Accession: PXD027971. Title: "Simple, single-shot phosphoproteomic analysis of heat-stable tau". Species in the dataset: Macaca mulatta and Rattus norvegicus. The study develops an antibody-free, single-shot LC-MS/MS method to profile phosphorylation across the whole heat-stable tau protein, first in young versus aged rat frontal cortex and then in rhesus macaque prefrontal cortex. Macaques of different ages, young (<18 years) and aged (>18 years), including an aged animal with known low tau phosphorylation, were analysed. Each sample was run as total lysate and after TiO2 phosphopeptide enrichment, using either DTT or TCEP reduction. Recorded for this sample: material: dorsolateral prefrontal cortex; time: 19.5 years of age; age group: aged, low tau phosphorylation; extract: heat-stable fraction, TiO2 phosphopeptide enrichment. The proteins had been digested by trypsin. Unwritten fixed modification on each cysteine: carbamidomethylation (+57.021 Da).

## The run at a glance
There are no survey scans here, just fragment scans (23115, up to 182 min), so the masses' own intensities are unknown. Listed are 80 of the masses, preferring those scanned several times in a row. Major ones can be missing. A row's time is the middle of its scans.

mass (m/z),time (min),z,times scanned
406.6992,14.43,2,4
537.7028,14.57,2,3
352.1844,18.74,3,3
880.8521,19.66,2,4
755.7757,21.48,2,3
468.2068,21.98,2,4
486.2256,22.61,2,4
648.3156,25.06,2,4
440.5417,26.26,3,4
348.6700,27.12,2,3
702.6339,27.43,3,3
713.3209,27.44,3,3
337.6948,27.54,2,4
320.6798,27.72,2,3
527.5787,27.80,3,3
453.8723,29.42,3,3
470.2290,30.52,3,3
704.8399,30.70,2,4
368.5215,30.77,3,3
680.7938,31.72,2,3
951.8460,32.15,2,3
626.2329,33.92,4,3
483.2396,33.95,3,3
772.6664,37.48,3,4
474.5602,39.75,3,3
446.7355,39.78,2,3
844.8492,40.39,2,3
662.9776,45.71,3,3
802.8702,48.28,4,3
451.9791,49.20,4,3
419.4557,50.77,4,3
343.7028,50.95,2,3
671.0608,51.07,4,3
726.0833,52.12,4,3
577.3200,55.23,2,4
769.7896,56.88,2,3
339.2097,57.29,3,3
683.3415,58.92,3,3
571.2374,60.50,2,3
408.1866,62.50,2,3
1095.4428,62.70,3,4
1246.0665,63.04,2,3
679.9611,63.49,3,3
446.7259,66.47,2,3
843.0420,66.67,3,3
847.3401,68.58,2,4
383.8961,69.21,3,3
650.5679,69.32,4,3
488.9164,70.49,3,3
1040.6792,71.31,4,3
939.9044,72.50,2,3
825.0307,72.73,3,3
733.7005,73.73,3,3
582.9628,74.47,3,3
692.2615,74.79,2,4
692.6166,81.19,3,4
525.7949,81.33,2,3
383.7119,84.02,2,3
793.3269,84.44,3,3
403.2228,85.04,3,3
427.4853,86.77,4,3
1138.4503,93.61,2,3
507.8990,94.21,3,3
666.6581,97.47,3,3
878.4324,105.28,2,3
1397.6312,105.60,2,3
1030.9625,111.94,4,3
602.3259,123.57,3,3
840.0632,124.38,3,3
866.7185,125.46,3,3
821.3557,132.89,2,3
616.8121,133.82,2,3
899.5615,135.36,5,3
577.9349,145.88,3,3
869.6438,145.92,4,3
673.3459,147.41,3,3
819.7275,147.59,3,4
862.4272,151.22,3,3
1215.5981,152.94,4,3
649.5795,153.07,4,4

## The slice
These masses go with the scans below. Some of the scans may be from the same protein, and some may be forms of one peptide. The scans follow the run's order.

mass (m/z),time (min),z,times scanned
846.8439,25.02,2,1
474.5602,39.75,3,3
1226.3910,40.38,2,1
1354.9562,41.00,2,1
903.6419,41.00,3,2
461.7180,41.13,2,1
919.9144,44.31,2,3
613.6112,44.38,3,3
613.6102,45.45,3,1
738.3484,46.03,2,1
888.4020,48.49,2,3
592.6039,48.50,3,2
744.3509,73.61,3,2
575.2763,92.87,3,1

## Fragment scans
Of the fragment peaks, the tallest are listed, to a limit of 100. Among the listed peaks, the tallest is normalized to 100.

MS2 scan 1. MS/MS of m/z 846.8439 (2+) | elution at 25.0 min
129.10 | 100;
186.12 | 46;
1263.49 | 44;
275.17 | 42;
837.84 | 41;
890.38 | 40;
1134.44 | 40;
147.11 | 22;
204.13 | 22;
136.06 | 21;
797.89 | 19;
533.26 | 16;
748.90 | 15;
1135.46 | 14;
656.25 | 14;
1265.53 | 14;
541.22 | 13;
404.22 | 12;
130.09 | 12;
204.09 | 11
Assignment: EDGKEDEGGNEEEAGK - 99%
Protein: High mobility group nucleosome binding domain 5 (HMGN5, F7G387)
Explained peaks:
y1-H2O+	129.10
y1-NH3+	130.09
y1+	147.11
y2-H2O+	186.12
y2+	204.13
y3+	275.17
y4+	404.22
y5+	533.26
b5-H2O+	541.22
b6-H2O+	656.25
precursor-H2O++	837.84
y9+	890.38
y11+	1134.44
y12+	1263.49

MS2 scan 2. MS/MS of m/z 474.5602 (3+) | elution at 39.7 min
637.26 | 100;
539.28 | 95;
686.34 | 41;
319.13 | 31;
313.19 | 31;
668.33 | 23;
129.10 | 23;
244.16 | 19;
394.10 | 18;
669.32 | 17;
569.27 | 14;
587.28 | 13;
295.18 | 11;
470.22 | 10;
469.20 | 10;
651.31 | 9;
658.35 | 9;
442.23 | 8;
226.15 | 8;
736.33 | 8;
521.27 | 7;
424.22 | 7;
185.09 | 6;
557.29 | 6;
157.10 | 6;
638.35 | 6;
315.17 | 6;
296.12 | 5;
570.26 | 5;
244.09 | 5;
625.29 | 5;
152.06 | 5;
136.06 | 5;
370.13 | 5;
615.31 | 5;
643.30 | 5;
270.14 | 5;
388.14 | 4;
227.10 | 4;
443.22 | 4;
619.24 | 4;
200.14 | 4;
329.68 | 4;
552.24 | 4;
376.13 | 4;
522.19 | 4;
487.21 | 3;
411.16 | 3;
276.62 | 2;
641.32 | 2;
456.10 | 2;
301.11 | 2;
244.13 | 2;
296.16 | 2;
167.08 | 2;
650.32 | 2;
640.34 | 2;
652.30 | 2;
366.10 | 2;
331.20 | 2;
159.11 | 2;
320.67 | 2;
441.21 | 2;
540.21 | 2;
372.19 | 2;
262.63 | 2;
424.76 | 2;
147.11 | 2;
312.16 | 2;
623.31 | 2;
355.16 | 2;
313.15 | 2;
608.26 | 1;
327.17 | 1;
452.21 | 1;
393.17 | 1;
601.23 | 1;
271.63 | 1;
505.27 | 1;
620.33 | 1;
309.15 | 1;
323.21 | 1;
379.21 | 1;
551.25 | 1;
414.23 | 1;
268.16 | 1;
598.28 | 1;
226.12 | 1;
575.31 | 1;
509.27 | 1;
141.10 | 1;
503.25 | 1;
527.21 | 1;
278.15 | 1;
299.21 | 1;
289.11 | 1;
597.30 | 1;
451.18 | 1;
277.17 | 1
Assignment: AKDQGSVVPES(ph)PK - 99%
Protein: Microtubule associated protein 6 (MAP6, A0A5F8AFI8)
Explained peaks:
y1-H2O+	129.10
y1+	147.11
y3-H3PO4++	157.10
b2+	200.14
y2-H2O+	226.15
internal PE	227.10
internal DQ	244.09
internal KD	244.13
y2+	244.16
y5-H3PO4++	270.14
internal DQG	301.11
y3-H3PO4+	313.19
b3+	315.17
y5++	319.13
internal KDQ	372.19
internal DQGS	388.14
internal PES(ph)	394.10
y3+	411.16
y4-H3PO4+	442.23
b4+	443.22
y10-H3PO4++	505.27
y4-H2O+	522.19
y5-H3PO4+	539.28
y4+	540.21
b6-H2O+	569.27
b6+	587.28
y5-H2O+	619.24
y5+	637.26
y6-H3PO4+	638.35
a7+	658.35
b7-H2O+	668.33
b7-NH3+	669.32
b7+	686.34
y6+	736.33

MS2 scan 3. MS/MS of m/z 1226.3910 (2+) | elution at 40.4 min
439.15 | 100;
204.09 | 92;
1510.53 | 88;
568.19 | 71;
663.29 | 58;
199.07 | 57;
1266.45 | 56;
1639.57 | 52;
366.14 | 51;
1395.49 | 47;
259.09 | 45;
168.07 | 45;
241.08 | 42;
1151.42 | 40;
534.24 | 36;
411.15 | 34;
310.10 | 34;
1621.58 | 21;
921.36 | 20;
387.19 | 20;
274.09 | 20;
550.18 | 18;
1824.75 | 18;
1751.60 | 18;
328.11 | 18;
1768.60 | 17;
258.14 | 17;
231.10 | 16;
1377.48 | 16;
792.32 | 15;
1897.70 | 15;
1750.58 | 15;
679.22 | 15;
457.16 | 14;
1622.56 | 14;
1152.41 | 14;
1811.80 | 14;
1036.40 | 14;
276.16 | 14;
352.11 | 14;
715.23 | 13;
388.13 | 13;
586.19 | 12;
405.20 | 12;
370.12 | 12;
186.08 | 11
Assignment: EES(ph)EEEEDEDDDEEEEEEK - 99%
Protein: Protein DEK (DEK, H9ESD0)
Explained peaks:
a2+	231.10
b2-H2O+	241.08
y2-H2O+	258.14
b2+	259.09
y2+	276.16
b3-H3PO4+	328.11
internal EEE-H2O	370.12
y3-H2O+	387.19
internal EEE	388.13
y3+	405.20
b4-H3PO4+	457.16
y4+	534.24
b5-H3PO4+	586.19
y5+	663.29
b6-H3PO4+	715.23
y6+	792.32
y7+	921.36
y8+	1036.40
y9+	1151.42
y10+	1266.45
y11-H2O+	1377.48
y11+	1395.49
y12+	1510.53
y13-H2O+	1621.58
y13-NH3+	1622.56
y13+	1639.57
y14-H2O+	1750.58
y14-NH3+	1751.60
y14+	1768.60

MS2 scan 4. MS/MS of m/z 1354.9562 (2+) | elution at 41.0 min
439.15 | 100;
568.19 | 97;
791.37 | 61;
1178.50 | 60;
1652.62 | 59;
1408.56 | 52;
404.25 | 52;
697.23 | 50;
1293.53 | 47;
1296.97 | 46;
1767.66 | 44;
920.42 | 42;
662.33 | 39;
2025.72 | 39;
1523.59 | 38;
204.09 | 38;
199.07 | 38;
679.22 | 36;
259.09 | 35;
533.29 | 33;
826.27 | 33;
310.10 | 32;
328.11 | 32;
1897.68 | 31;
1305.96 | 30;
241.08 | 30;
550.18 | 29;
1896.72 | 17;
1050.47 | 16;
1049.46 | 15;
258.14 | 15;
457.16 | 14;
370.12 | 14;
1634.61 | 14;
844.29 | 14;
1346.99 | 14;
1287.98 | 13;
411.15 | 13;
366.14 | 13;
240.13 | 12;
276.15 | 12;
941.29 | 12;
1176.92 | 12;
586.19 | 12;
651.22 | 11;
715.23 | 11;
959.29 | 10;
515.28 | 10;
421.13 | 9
Against scan 3, the neutral mass is about 257.13 Da heavier. Shared peaks include scan 3's b2+ and y2+. Moved by the same mass: that scan's y3+ to 662.33 (y5+ here), y4+ to 791.37 (y6+ here), y5+ to 920.42 (y7+ here), y6+ to 1049.46 (y8+ here), y7+ to 1178.50 (y9+ here).
Assignment: EES(ph)EEEEDEDDDEEEEEEKEK - 99%
Protein: Protein DEK (DEK, H9ESD0)
Explained peaks:
b2-H2O+	241.08
y2-H2O+	258.14
b2+	259.09
y2+	276.15
b3-H3PO4+	328.11
y3+	404.25
b4-H3PO4+	457.16
y4-H2O+	515.28
y4+	533.29
b5-H3PO4+	586.19
y5+	662.33
b6-H3PO4+	715.23
y6+	791.37
b7-H3PO4+	844.29
y7+	920.42
b8-H3PO4+	959.29
y8+	1049.46
y8+ iso1	1050.47
y19-H3PO4++	1176.92
y9+	1178.50
y10+	1293.53
precursor-H3PO4++	1305.96
y11+	1408.56
y12+	1523.59
y13-H2O+	1634.61
y13+	1652.62
y14+	1767.66
y15+	1896.72
y16+	2025.72

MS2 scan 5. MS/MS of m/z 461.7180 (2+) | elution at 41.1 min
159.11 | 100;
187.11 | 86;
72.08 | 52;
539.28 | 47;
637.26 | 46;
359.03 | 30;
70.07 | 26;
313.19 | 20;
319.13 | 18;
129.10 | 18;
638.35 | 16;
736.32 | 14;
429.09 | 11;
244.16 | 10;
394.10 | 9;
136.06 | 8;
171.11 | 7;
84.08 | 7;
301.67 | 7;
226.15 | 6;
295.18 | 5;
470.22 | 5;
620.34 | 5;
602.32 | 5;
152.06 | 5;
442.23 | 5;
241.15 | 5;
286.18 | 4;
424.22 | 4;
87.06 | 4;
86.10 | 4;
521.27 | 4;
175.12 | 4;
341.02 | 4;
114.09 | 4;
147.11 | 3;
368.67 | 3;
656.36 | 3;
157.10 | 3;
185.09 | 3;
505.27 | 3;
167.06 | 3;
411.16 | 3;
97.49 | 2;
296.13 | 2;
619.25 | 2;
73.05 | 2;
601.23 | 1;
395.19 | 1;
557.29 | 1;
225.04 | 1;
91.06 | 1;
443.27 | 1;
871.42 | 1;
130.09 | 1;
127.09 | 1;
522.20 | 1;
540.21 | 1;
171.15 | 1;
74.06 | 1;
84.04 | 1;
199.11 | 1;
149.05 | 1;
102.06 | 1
Against scan 2, this peptide measures about 499.24 Da lighter. Shared peaks include that scan's y1+, y2+, y3+, y4+, y5+, y5++ and y6+. Shifted by that mass: that scan's b7+ to 187.11 (b2+ here).
Assignment: SVVPES(ph)PK - 99%
Protein: Microtubule associated protein 6 (MAP6, A0A5F8AFI8)
Explained peaks:
P immonium	70.07
V immonium	72.08
E-H2O immonium	84.04
K-NH3 immonium	84.08
E immonium	102.06
y1-H2O+	129.10
y1-NH3+	130.09
y1+	147.11
a2+	159.11
b2+	187.11
y2-H2O+	226.15
y2+	244.16
b3+	286.18
y3-H3PO4+	313.19
y5++	319.13
y6++	368.67
internal PES(ph)	394.10
y3+	411.16
y4-H3PO4+	442.23
y4-H2O+	522.20
y5-H3PO4+	539.28
y4+	540.21
y5-H2O+	619.25
y5+	637.26
y6-H3PO4+	638.35
y6+	736.32

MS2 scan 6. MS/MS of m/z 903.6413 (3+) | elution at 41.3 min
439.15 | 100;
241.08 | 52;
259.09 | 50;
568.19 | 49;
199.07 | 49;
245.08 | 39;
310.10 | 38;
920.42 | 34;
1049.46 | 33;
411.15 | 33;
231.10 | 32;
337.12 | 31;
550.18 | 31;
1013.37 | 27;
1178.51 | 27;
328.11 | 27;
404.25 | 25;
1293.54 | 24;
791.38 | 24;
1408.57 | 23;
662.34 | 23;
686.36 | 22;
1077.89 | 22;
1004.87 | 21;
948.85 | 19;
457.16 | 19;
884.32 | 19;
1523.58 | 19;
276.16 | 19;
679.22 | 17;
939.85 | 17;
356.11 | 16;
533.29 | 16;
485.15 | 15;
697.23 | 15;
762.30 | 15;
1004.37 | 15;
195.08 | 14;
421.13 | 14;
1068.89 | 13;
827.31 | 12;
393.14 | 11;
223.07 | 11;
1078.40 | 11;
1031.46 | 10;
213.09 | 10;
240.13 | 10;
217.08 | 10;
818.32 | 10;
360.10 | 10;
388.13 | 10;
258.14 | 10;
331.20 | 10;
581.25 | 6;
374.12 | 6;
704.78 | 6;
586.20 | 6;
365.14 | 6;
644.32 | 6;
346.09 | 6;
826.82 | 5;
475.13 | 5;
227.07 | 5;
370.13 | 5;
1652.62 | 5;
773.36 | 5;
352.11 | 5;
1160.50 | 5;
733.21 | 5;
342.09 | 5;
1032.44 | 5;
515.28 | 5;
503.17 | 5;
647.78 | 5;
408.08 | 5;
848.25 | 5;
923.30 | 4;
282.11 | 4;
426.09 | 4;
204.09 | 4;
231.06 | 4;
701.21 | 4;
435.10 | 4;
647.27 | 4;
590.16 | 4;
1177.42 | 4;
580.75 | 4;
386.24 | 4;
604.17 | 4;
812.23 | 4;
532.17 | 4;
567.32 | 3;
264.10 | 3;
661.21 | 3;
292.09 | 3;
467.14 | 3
Same neutral mass as scan 4, in a different charge state and at about the same time. Recurring here: scan 4's y6+, y7+, y8+, y9+, y10+, y11+, y12+ and y13+.
Assignment: EES(ph)EEEEDEDDDEEEEEEKEK - 99%
Protein: Protein DEK (DEK, H9ESD0)
Explained peaks:
internal ED-CO	217.08
internal ED-H2O	227.07
internal DD	231.06
a2+	231.10
b2-H2O+	241.08
internal ED	245.08
y2-H2O+	258.14
b2+	259.09
b3-H3PO4+	328.11
internal DED-H2O	342.09
internal DDD	346.09
internal EED-H2O	356.11
internal DED	360.10
internal EEE-H2O	370.13
internal EED	374.12
y3-H2O+	386.24
internal EEE	388.13
y3+	404.25
b3-H2O+	408.08
b3+	426.09
internal DEDD	475.13
internal EEED	503.17
y4-H2O+	515.28
y4+	533.29
y9-H2O++	580.75
y9-NH3++	581.25
b5-H3PO4+	586.20
y5-H2O+	644.32
y10++	647.27
y10++ iso1	647.78
y5+	662.34
y11++	704.78
y12++	762.30
y6-H2O+	773.36
y6+	791.38
y13++	826.82
y14++	884.32
y7+	920.42
y15-H2O++	939.85
y15++	948.85
y16-H2O++	1004.37
y16-NH3++	1004.87
y16++	1013.37
y8-H2O+	1031.46
y8-NH3+	1032.44
y8+	1049.46
y17-H2O++	1068.89
y17++	1077.89
y9-H2O+	1160.50
y9+	1178.51
y10+	1293.54
y11+	1408.57
y12+	1523.58
y13+	1652.62

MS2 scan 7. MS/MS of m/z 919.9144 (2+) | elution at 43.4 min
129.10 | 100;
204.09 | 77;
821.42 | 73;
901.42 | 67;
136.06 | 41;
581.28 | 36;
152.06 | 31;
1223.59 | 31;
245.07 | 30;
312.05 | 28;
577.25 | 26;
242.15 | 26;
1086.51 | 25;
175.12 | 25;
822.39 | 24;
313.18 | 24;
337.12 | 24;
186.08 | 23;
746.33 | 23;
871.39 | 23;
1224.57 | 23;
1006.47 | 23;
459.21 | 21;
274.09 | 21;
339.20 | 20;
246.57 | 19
Assignment: VAAAAAGSGPSPPGS(ph)PGHDR - 55%; alternatively VAAAAAGS(ph)GPSPPGSPGHDR - 25%; alternatively VAAAAAGSGPS(ph)PPGSPGHDR - 5%
Protein: Phosphatidylinositol 4-kinase type 2 (PI4K2A, A0A1D5QJT5)
Explained peaks (first sequence):
y1+	175.12
b3+	242.15
b4+	313.18
y5+	581.28
y9-H3PO4+	901.42

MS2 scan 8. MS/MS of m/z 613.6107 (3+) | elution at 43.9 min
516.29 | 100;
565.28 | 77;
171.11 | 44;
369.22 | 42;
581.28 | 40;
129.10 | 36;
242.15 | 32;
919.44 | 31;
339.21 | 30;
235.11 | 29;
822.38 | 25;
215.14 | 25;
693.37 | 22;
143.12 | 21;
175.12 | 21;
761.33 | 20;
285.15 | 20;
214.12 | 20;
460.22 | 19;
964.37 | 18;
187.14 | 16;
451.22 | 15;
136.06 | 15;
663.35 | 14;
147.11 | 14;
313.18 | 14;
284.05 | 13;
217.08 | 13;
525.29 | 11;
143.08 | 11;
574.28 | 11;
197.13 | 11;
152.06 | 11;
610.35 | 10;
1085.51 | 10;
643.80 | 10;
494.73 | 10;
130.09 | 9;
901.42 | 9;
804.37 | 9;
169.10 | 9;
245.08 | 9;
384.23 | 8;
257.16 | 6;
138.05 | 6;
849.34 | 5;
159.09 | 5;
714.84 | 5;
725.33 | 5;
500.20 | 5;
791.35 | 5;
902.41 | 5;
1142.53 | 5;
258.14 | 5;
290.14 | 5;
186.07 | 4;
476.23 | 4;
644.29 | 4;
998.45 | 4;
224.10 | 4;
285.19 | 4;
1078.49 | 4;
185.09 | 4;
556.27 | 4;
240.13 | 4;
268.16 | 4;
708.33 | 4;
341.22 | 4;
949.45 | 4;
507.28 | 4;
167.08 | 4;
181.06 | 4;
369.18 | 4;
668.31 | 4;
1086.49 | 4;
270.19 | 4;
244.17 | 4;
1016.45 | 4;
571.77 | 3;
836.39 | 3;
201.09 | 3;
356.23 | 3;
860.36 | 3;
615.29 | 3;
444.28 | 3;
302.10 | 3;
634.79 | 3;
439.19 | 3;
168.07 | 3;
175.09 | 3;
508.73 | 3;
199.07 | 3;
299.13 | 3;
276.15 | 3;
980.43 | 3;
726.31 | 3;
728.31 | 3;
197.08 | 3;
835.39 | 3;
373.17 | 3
Assignment: VAAAAAGSGPS(ph)PPGSPGHDR - 99%
Protein: Phosphatidylinositol 4-kinase type 2 (PI4K2A, A0A1D5QJT5)
Explained peaks:
a2+	143.12
b2+	171.11
y1+	175.12
internal AAA	214.12
b3+	242.15
internal AAAA	285.15
y2+	290.14
internal GSGP	299.13
b4+	313.18
a5+	356.23
b5+	384.23
y9-H2O++	451.22
y9++	460.22
y10-H3PO4++	494.73
y12-H3PO4++	571.77
y5+	581.28
y13-H3PO4++	615.29
y14-H3PO4++	643.80
y6+	668.31
y16-H3PO4++	714.84
y7+	725.33
y8-H2O+	804.37
y8+	822.38
y9-H2O+	901.42
y9-NH3+	902.41
y9+	919.44
y11-H3PO4+	1085.51
y12-H3PO4+	1142.53

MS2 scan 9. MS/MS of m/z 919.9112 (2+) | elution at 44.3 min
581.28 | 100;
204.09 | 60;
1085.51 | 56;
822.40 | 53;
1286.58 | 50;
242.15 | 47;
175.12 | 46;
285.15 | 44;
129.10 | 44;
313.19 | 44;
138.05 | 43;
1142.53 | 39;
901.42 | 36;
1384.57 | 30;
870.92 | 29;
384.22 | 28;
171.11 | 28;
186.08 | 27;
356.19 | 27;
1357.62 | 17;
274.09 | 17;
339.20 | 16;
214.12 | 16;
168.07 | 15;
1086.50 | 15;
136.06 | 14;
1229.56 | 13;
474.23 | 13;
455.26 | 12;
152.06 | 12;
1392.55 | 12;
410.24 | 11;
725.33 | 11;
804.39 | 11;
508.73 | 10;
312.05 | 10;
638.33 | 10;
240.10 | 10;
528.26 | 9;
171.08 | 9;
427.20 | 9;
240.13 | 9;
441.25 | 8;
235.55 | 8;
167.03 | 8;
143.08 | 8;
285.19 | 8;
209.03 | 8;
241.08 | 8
The same neutral mass as scan 8, in a different charge state and at about the same time. A modification may sit on another residue here, which would move the fragments between the two sites. Recurring here: that scan's b2+, b3+, b4+, b5+, y1+ and y5+.
Assignment: VAAAAAGSGPSPPGS(ph)PGHDR - 85%; alternatively VAAAAAGSGPS(ph)PPGSPGHDR - 15%
Protein: Phosphatidylinositol 4-kinase type 2 (PI4K2A, A0A1D5QJT5)
Explained peaks (first sequence):
internal AA	143.08
b2+	171.11
y1+	175.12
internal AAA	214.12
b3+	242.15
internal AAAA	285.15
b4+	313.19
b5+	384.22
y3+	427.20
b6+	455.26
y5+	581.28
b9-H2O+	638.33
precursor-H3PO4++	870.92
y9-H3PO4+	901.42
y11-H3PO4+	1085.51
y12-H3PO4+	1142.53
y13-H3PO4+	1229.56
y14-H3PO4+	1286.58
y15-H3PO4+	1357.62
y14+	1384.57

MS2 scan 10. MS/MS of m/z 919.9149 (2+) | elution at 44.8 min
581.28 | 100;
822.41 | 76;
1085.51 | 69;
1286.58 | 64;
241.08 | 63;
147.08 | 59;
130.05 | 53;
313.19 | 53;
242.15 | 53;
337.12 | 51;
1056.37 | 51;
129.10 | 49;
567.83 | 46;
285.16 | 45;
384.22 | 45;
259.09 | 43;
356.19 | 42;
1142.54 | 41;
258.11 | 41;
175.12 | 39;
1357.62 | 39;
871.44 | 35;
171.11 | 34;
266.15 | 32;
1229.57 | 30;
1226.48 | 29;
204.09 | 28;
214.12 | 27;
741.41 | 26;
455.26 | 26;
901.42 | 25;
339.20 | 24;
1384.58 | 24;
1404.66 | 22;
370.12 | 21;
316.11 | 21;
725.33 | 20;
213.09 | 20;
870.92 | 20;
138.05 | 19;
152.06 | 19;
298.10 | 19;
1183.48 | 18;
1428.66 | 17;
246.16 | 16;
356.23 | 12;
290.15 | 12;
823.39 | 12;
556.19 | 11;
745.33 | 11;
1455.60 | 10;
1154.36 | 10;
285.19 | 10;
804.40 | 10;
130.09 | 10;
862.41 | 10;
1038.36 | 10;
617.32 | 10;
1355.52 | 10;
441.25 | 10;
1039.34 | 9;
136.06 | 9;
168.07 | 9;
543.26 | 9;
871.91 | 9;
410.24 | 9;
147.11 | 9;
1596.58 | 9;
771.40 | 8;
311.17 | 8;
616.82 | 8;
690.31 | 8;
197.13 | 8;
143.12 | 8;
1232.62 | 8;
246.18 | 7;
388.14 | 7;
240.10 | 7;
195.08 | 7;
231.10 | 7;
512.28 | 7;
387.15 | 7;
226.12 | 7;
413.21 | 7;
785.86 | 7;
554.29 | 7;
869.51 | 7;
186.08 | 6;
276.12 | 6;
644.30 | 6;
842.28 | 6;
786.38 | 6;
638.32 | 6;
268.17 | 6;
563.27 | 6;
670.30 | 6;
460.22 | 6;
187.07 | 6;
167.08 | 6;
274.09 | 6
Same neutral mass as scan 8, in a different charge state. A modification may sit on another residue here, which would move the fragments between the two sites. Recurring here: scan 8's b2+, b3+, b4+, b5+, y1+, y2+ and y5+.
Assignment: VAAAAAGSGPSPPGS(ph)PGHDR - 75%; alternatively VAAAAAGSGPS(ph)PPGSPGHDR - 20%
Protein: Phosphatidylinositol 4-kinase type 2 (PI4K2A, A0A1D5QJT5)
Explained peaks (first sequence):
a2+	143.12
b2+	171.11
y1+	175.12
internal AAA	214.12
b3+	242.15
internal AAAA	285.16
a4+	285.19
y2+	290.15
b4+	313.19
a5+	356.23
b5+	384.22
b6+	455.26
b7+	512.28
y11-H3PO4++	543.26
y5-H2O+	563.27
y5+	581.28
b9-H2O+	638.32
b11-H2O+	822.41
precursor-H3PO4++	870.92
y9-H3PO4+	901.42
y11-H3PO4+	1085.51
y12-H3PO4+	1142.54
y11+	1183.48
y13-H3PO4+	1229.57
y14-H3PO4+	1286.58
y15-H3PO4+	1357.62
y16-H3PO4+	1428.66
y15+	1455.60

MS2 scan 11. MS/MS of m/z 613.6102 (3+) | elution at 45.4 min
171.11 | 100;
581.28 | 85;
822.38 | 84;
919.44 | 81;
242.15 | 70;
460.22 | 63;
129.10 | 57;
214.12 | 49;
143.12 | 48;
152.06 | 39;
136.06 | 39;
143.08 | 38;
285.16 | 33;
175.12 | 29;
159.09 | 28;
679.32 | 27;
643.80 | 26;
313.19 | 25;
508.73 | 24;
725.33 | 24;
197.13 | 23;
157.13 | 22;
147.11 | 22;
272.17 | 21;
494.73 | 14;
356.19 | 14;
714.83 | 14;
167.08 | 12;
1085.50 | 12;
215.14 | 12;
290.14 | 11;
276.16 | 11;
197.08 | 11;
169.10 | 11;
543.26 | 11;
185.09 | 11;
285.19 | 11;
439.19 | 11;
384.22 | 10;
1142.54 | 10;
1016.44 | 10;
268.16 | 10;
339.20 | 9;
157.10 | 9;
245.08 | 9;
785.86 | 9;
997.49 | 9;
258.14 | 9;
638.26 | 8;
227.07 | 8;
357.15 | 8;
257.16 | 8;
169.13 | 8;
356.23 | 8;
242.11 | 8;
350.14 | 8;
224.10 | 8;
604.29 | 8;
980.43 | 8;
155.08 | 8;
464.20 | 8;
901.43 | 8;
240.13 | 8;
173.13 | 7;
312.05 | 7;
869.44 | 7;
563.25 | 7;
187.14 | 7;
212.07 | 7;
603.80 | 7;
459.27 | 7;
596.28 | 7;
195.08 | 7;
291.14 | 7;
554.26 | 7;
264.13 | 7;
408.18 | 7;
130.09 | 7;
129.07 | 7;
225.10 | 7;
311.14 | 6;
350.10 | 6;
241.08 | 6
Same neutral mass as scan 9, at another charge. A modification may sit on another residue here, which would move the fragments between the two sites. The peaks in common include scan 9's b2+, b3+, b4+, b5+, y1+ and y5+.
Assignment: VAAAAAGSGPS(ph)PPGSPGHDR - 99%
Protein: Phosphatidylinositol 4-kinase type 2 (PI4K2A, A0A1D5QJT5)
Explained peaks:
internal AG	129.07
internal AA	143.08
a2+	143.12
internal GP	155.08
internal SP-CO	157.10
internal SP-H2O	167.08
b2+	171.11
y1+	175.12
internal SP	185.09
internal AAA	214.12
internal SGP-H2O	224.10
internal SGP	242.11
b3+	242.15
internal AAAA	285.16
a4+	285.19
y2+	290.14
y5++	291.14
b4+	313.19
a5+	356.23
b5+	384.22
y9++	460.22
y10-H3PO4++	494.73
y11-H3PO4++	543.26
y5+	581.28
y14-H3PO4++	643.80
y15-H3PO4++	679.32
y16-H3PO4++	714.83
y7+	725.33
y18-H3PO4++	785.86
y8+	822.38
y9-H2O+	901.43
y9+	919.44
y11-H3PO4+	1085.50
y12-H3PO4+	1142.54

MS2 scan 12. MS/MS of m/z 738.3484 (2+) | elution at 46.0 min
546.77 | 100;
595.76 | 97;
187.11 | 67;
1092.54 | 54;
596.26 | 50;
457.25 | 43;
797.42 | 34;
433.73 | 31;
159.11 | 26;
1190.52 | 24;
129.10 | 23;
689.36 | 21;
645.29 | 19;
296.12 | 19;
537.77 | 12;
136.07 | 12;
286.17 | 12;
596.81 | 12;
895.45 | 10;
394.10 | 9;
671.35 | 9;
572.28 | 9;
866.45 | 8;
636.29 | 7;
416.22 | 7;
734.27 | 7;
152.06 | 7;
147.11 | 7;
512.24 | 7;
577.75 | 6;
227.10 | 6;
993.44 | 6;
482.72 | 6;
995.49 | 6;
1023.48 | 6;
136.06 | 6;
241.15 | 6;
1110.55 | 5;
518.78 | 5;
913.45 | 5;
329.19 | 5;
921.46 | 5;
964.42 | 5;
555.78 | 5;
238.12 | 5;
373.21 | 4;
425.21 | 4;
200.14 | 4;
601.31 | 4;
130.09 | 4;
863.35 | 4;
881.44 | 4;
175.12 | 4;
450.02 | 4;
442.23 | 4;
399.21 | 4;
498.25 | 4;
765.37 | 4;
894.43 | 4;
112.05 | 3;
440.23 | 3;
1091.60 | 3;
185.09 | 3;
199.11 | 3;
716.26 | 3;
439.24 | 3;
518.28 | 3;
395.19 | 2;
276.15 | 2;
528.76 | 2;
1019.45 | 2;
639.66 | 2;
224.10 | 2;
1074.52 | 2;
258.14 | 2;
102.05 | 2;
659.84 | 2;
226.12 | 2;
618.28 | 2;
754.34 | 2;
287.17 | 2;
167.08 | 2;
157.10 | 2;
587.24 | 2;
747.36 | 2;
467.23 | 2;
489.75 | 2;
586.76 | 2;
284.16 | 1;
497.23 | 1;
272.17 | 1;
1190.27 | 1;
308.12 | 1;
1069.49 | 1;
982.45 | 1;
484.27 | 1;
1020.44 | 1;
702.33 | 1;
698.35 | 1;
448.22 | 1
Relative to scan 5, this peptide measures about 553.26 Da heavier. The peaks in common include scan 5's b2+ and b3+. Moved by the same mass, divided by the ion's charge: that scan's y2+ to 797.42 (y7+ here), y3+ to 964.42 (y8+ here), y5+ to 1190.52 (y10+ here), y5++ to 595.76 (y10++ here), y6++ to 645.29 (y11++ here).
Assignment: SVVPES(ph)PKDQGPR - 99%
Protein: Microtubule associated protein 6 (MAP6, A0A5F8AFI8)
Explained peaks:
E immonium	102.05
a2+	159.11
y1+	175.12
b2+	187.11
internal PE-CO	199.11
internal PE	227.10
y2+	272.17
b3+	286.17
y3+	329.19
internal PES(ph)	394.10
y7++	399.21
y8-H3PO4++	433.73
y4-H2O+	439.24
y4-NH3+	440.23
y4+	457.25
y8++	482.72
y9-H3PO4++	498.25
y10-H3PO4++	546.77
y5+	572.28
y10-H2O++	586.76
y10-NH3++	587.24
y10++	595.76
y11-H2O++	636.29
y11++	645.29
precursor-H3PO4++	689.36
internal PES(ph)PKD	734.27
y7+	797.42
y8-H3PO4+	866.45
b9-H3PO4+	921.46
y8+	964.42
y9-H3PO4+	995.49
b9+	1019.45
y10-H3PO4+	1092.54
y10+	1190.52

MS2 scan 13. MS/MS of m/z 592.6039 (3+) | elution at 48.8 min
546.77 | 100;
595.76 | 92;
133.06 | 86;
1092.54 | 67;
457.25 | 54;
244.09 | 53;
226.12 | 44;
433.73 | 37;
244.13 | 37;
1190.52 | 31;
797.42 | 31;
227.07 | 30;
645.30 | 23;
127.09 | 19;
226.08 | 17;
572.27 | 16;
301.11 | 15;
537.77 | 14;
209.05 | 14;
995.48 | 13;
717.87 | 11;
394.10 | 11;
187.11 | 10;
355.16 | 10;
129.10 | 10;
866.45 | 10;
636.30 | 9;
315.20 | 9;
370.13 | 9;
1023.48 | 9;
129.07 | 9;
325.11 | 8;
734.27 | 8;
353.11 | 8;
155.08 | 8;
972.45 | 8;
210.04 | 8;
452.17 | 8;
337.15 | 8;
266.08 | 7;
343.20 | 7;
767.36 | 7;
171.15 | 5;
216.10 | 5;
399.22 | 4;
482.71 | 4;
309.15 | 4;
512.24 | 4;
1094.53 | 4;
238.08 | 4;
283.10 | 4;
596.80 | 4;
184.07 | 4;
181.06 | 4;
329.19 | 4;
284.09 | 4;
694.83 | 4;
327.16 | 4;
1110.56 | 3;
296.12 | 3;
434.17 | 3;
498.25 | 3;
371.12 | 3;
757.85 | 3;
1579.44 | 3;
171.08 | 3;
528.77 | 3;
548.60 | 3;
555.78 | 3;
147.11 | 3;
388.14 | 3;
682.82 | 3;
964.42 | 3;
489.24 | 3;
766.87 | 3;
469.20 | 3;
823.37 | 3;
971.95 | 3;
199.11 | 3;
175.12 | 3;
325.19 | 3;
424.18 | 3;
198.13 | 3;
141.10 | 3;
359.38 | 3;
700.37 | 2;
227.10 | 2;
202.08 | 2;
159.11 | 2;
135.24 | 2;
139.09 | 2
Against scan 12, the neutral mass is about 300.11 Da heavier. Recurring here: scan 12's y5+, y7+, y7++, y8+, y8++, y10+, y10++ and y11++.
Assignment: DQGSVVPES(ph)PKDQGPR - 99%
Protein: Microtubule associated protein 6 (MAP6, A0A5F8AFI8)
Explained peaks:
internal GP-CO	127.09
internal GP	155.08
internal SV-CO	159.11
y1+	175.12
internal SV	187.11
internal PE-CO	199.11
a2+	216.10
b2-H2O+	226.08
b2-NH3+	227.07
internal PE	227.10
b2+	244.09
internal KD	244.13
b3-H2O+	283.10
b3-NH3+	284.09
b3+	301.11
y3+	329.19
internal GSVV	343.20
b4-H2O+	370.13
b4-NH3+	371.12
b4+	388.14
internal PES(ph)	394.10
y7++	399.22
y8-H3PO4++	433.73
y4+	457.25
b5-H2O+	469.20
y8++	482.71
y9-H3PO4++	498.25
y10-H3PO4++	546.77
y5+	572.27
y10++	595.76
y11-H2O++	636.30
y11++	645.30
y12++	694.83
y6+	700.37
y14-H3PO4++	717.87
internal PES(ph)PKD	734.27
y14-H2O++	757.85
y14++	766.87
y7+	797.42
y8-H3PO4+	866.45
y8+	964.42
y9-H3PO4+	995.48
y10-H3PO4+	1092.54
y10+	1190.52

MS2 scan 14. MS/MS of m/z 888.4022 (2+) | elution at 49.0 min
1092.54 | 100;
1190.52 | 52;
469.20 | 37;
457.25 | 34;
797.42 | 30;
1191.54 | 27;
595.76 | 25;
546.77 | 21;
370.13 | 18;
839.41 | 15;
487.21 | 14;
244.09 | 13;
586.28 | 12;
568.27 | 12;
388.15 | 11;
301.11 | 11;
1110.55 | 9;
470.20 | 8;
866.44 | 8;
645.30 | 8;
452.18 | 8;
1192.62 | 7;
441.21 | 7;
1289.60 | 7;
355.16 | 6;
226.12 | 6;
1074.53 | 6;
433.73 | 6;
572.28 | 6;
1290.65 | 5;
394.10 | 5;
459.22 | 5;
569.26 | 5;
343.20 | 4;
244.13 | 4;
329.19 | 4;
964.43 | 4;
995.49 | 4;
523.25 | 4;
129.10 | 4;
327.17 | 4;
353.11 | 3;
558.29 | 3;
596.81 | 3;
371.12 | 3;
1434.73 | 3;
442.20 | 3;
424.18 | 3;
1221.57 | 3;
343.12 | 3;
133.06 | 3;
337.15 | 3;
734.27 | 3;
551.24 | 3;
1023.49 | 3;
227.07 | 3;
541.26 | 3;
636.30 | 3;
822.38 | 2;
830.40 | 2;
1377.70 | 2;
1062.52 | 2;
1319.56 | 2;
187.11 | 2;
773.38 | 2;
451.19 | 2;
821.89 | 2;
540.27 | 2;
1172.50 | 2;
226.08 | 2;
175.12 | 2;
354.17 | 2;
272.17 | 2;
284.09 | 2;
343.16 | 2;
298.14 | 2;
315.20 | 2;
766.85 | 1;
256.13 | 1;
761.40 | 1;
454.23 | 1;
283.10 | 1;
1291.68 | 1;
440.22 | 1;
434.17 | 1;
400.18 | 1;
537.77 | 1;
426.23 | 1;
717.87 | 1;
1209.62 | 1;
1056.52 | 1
The same neutral mass as scan 13, in a different charge state and at about the same time. The peaks in common include that scan's y4+, y5+, y7+, y8+, y10+, y10++, y11++ and y14++.
Assignment: DQGSVVPES(ph)PKDQGPR - 99%
Protein: Microtubule associated protein 6 (MAP6, A0A5F8AFI8)
Explained peaks:
y1+	175.12
internal SV	187.11
b2-H2O+	226.08
b2-NH3+	227.07
b2+	244.09
internal KD	244.13
y2+	272.17
b3-H2O+	283.10
b3-NH3+	284.09
b3+	301.11
y3+	329.19
internal GSVV	343.20
b4-H2O+	370.13
b4-NH3+	371.12
b4+	388.15
internal PES(ph)	394.10
y8-H3PO4++	433.73
y4-NH3+	440.22
y4+	457.25
a5+	459.22
b5-H2O+	469.20
b5+	487.21
y10-H3PO4++	546.77
a6+	558.29
b6-H2O+	568.27
y5+	572.28
b6+	586.28
y10++	595.76
y11-H2O++	636.30
y11++	645.30
y14-H3PO4++	717.87
internal PES(ph)PKD	734.27
y14++	766.85
y7+	797.42
y15-NH3++	822.38
precursor-H3PO4++	839.41
y8-H3PO4+	866.44
y8+	964.43
y9-H3PO4+	995.49
y10-H3PO4+	1092.54
y10-H2O+	1172.50
y10+	1190.52
b12-H3PO4+	1221.57
y11+	1289.60
b12+	1319.56
y13-H3PO4+	1377.70
y14-H3PO4+	1434.73

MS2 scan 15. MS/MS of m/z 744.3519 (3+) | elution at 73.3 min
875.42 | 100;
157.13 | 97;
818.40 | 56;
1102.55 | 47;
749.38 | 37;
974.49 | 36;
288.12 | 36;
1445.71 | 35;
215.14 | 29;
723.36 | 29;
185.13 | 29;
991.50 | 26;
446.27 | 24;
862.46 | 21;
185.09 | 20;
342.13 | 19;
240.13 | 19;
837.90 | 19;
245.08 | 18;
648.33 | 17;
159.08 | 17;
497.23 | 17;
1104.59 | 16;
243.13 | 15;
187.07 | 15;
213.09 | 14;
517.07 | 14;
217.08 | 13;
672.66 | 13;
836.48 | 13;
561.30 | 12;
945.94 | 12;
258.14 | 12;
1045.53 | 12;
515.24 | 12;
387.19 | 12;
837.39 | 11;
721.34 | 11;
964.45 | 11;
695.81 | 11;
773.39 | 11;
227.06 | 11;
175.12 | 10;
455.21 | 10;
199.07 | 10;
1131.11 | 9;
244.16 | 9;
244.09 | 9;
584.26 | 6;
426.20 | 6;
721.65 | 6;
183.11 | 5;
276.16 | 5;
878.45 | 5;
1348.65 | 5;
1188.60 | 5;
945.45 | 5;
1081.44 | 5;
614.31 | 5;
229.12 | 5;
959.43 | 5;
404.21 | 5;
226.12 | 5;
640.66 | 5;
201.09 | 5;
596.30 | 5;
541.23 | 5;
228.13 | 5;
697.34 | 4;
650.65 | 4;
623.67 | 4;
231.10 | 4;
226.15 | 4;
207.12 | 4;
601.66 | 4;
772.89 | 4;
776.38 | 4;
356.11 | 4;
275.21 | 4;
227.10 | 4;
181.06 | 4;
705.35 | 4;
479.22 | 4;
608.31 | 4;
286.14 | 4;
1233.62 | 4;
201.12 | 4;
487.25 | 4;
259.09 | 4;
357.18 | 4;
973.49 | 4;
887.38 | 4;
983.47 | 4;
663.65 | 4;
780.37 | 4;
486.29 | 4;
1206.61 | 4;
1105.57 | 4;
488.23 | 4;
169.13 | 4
Assignment: AIEDEGGNPDEIEITSDGNKK - 99%
Protein: Scaffold attachment factor B1 isoform 2 (H9FY80)
Explained peaks:
a2+	157.13
b2+	185.13
internal EGG	244.09
y2+	275.21
internal PDE	342.13
y4+	446.27
y9-H2O++	487.25
y5+	561.30
y11-H2O++	608.31
y6+	648.33
internal PDEIEI	697.34
y13++	723.36
y7+	749.38
y14++	780.37
y16++	837.39
y8+	862.46
y18++	959.43
y9-H2O+	973.49
y9+	991.50
y10+	1104.59
y11+	1233.62
y12+	1348.65
y13+	1445.71

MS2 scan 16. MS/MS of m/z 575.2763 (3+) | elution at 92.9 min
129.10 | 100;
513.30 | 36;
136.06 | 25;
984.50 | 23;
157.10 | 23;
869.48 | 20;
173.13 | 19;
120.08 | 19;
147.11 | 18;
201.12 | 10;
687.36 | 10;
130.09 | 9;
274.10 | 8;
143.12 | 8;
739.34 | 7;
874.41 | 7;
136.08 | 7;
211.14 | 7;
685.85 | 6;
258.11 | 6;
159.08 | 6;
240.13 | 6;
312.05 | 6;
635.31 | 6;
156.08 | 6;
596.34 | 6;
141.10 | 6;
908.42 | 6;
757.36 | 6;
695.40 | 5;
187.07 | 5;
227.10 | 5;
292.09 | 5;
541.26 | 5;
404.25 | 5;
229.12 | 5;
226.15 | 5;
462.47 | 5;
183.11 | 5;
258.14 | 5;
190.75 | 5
Assignment: not identified

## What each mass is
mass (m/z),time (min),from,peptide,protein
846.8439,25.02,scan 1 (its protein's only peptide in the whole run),EDGKEDEGGNEEEAGK,HMGN5 (rests on one peptide)
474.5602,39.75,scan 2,AKDQGSVVPES(ph)PK,MAP6
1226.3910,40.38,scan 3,EES(ph)EEEEDEDDDEEEEEEK,DEK
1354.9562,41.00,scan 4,EES(ph)EEEEDEDDDEEEEEEKEK,DEK
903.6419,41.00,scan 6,EES(ph)EEEEDEDDDEEEEEEKEK,DEK
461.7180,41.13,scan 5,SVVPES(ph)PK,MAP6
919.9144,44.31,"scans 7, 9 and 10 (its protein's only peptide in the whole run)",VAAAAAGSGPSPPGS(ph)PGHDR (site uncertain),PI4K2A (rests on one peptide)
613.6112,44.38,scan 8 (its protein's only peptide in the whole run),VAAAAAGSGPS(ph)PPGSPGHDR,PI4K2A (rests on one peptide)
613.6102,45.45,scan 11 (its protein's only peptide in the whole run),VAAAAAGSGPS(ph)PPGSPGHDR,PI4K2A (rests on one peptide)
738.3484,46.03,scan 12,SVVPES(ph)PKDQGPR,MAP6
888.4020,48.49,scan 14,DQGSVVPES(ph)PKDQGPR,MAP6
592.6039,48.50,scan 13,DQGSVVPES(ph)PKDQGPR,MAP6
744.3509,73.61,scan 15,AIEDEGGNPDEIEITSDGNKK,Scaffold attachment factor B1 isoform 2 (H9FY80)
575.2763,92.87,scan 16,not assigned,-

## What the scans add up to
- Scans 2, 5, 12, 13 and 14: 4 peptides of Microtubule associated protein 6 (MAP6, A0A5F8AFI8). These scans cover residues 549-566 of its 792 residues.
- Scans 3, 4 and 6: 2 peptides of Protein DEK (DEK, H9ESD0). These scans cover residues 30-50 of its 375 residues.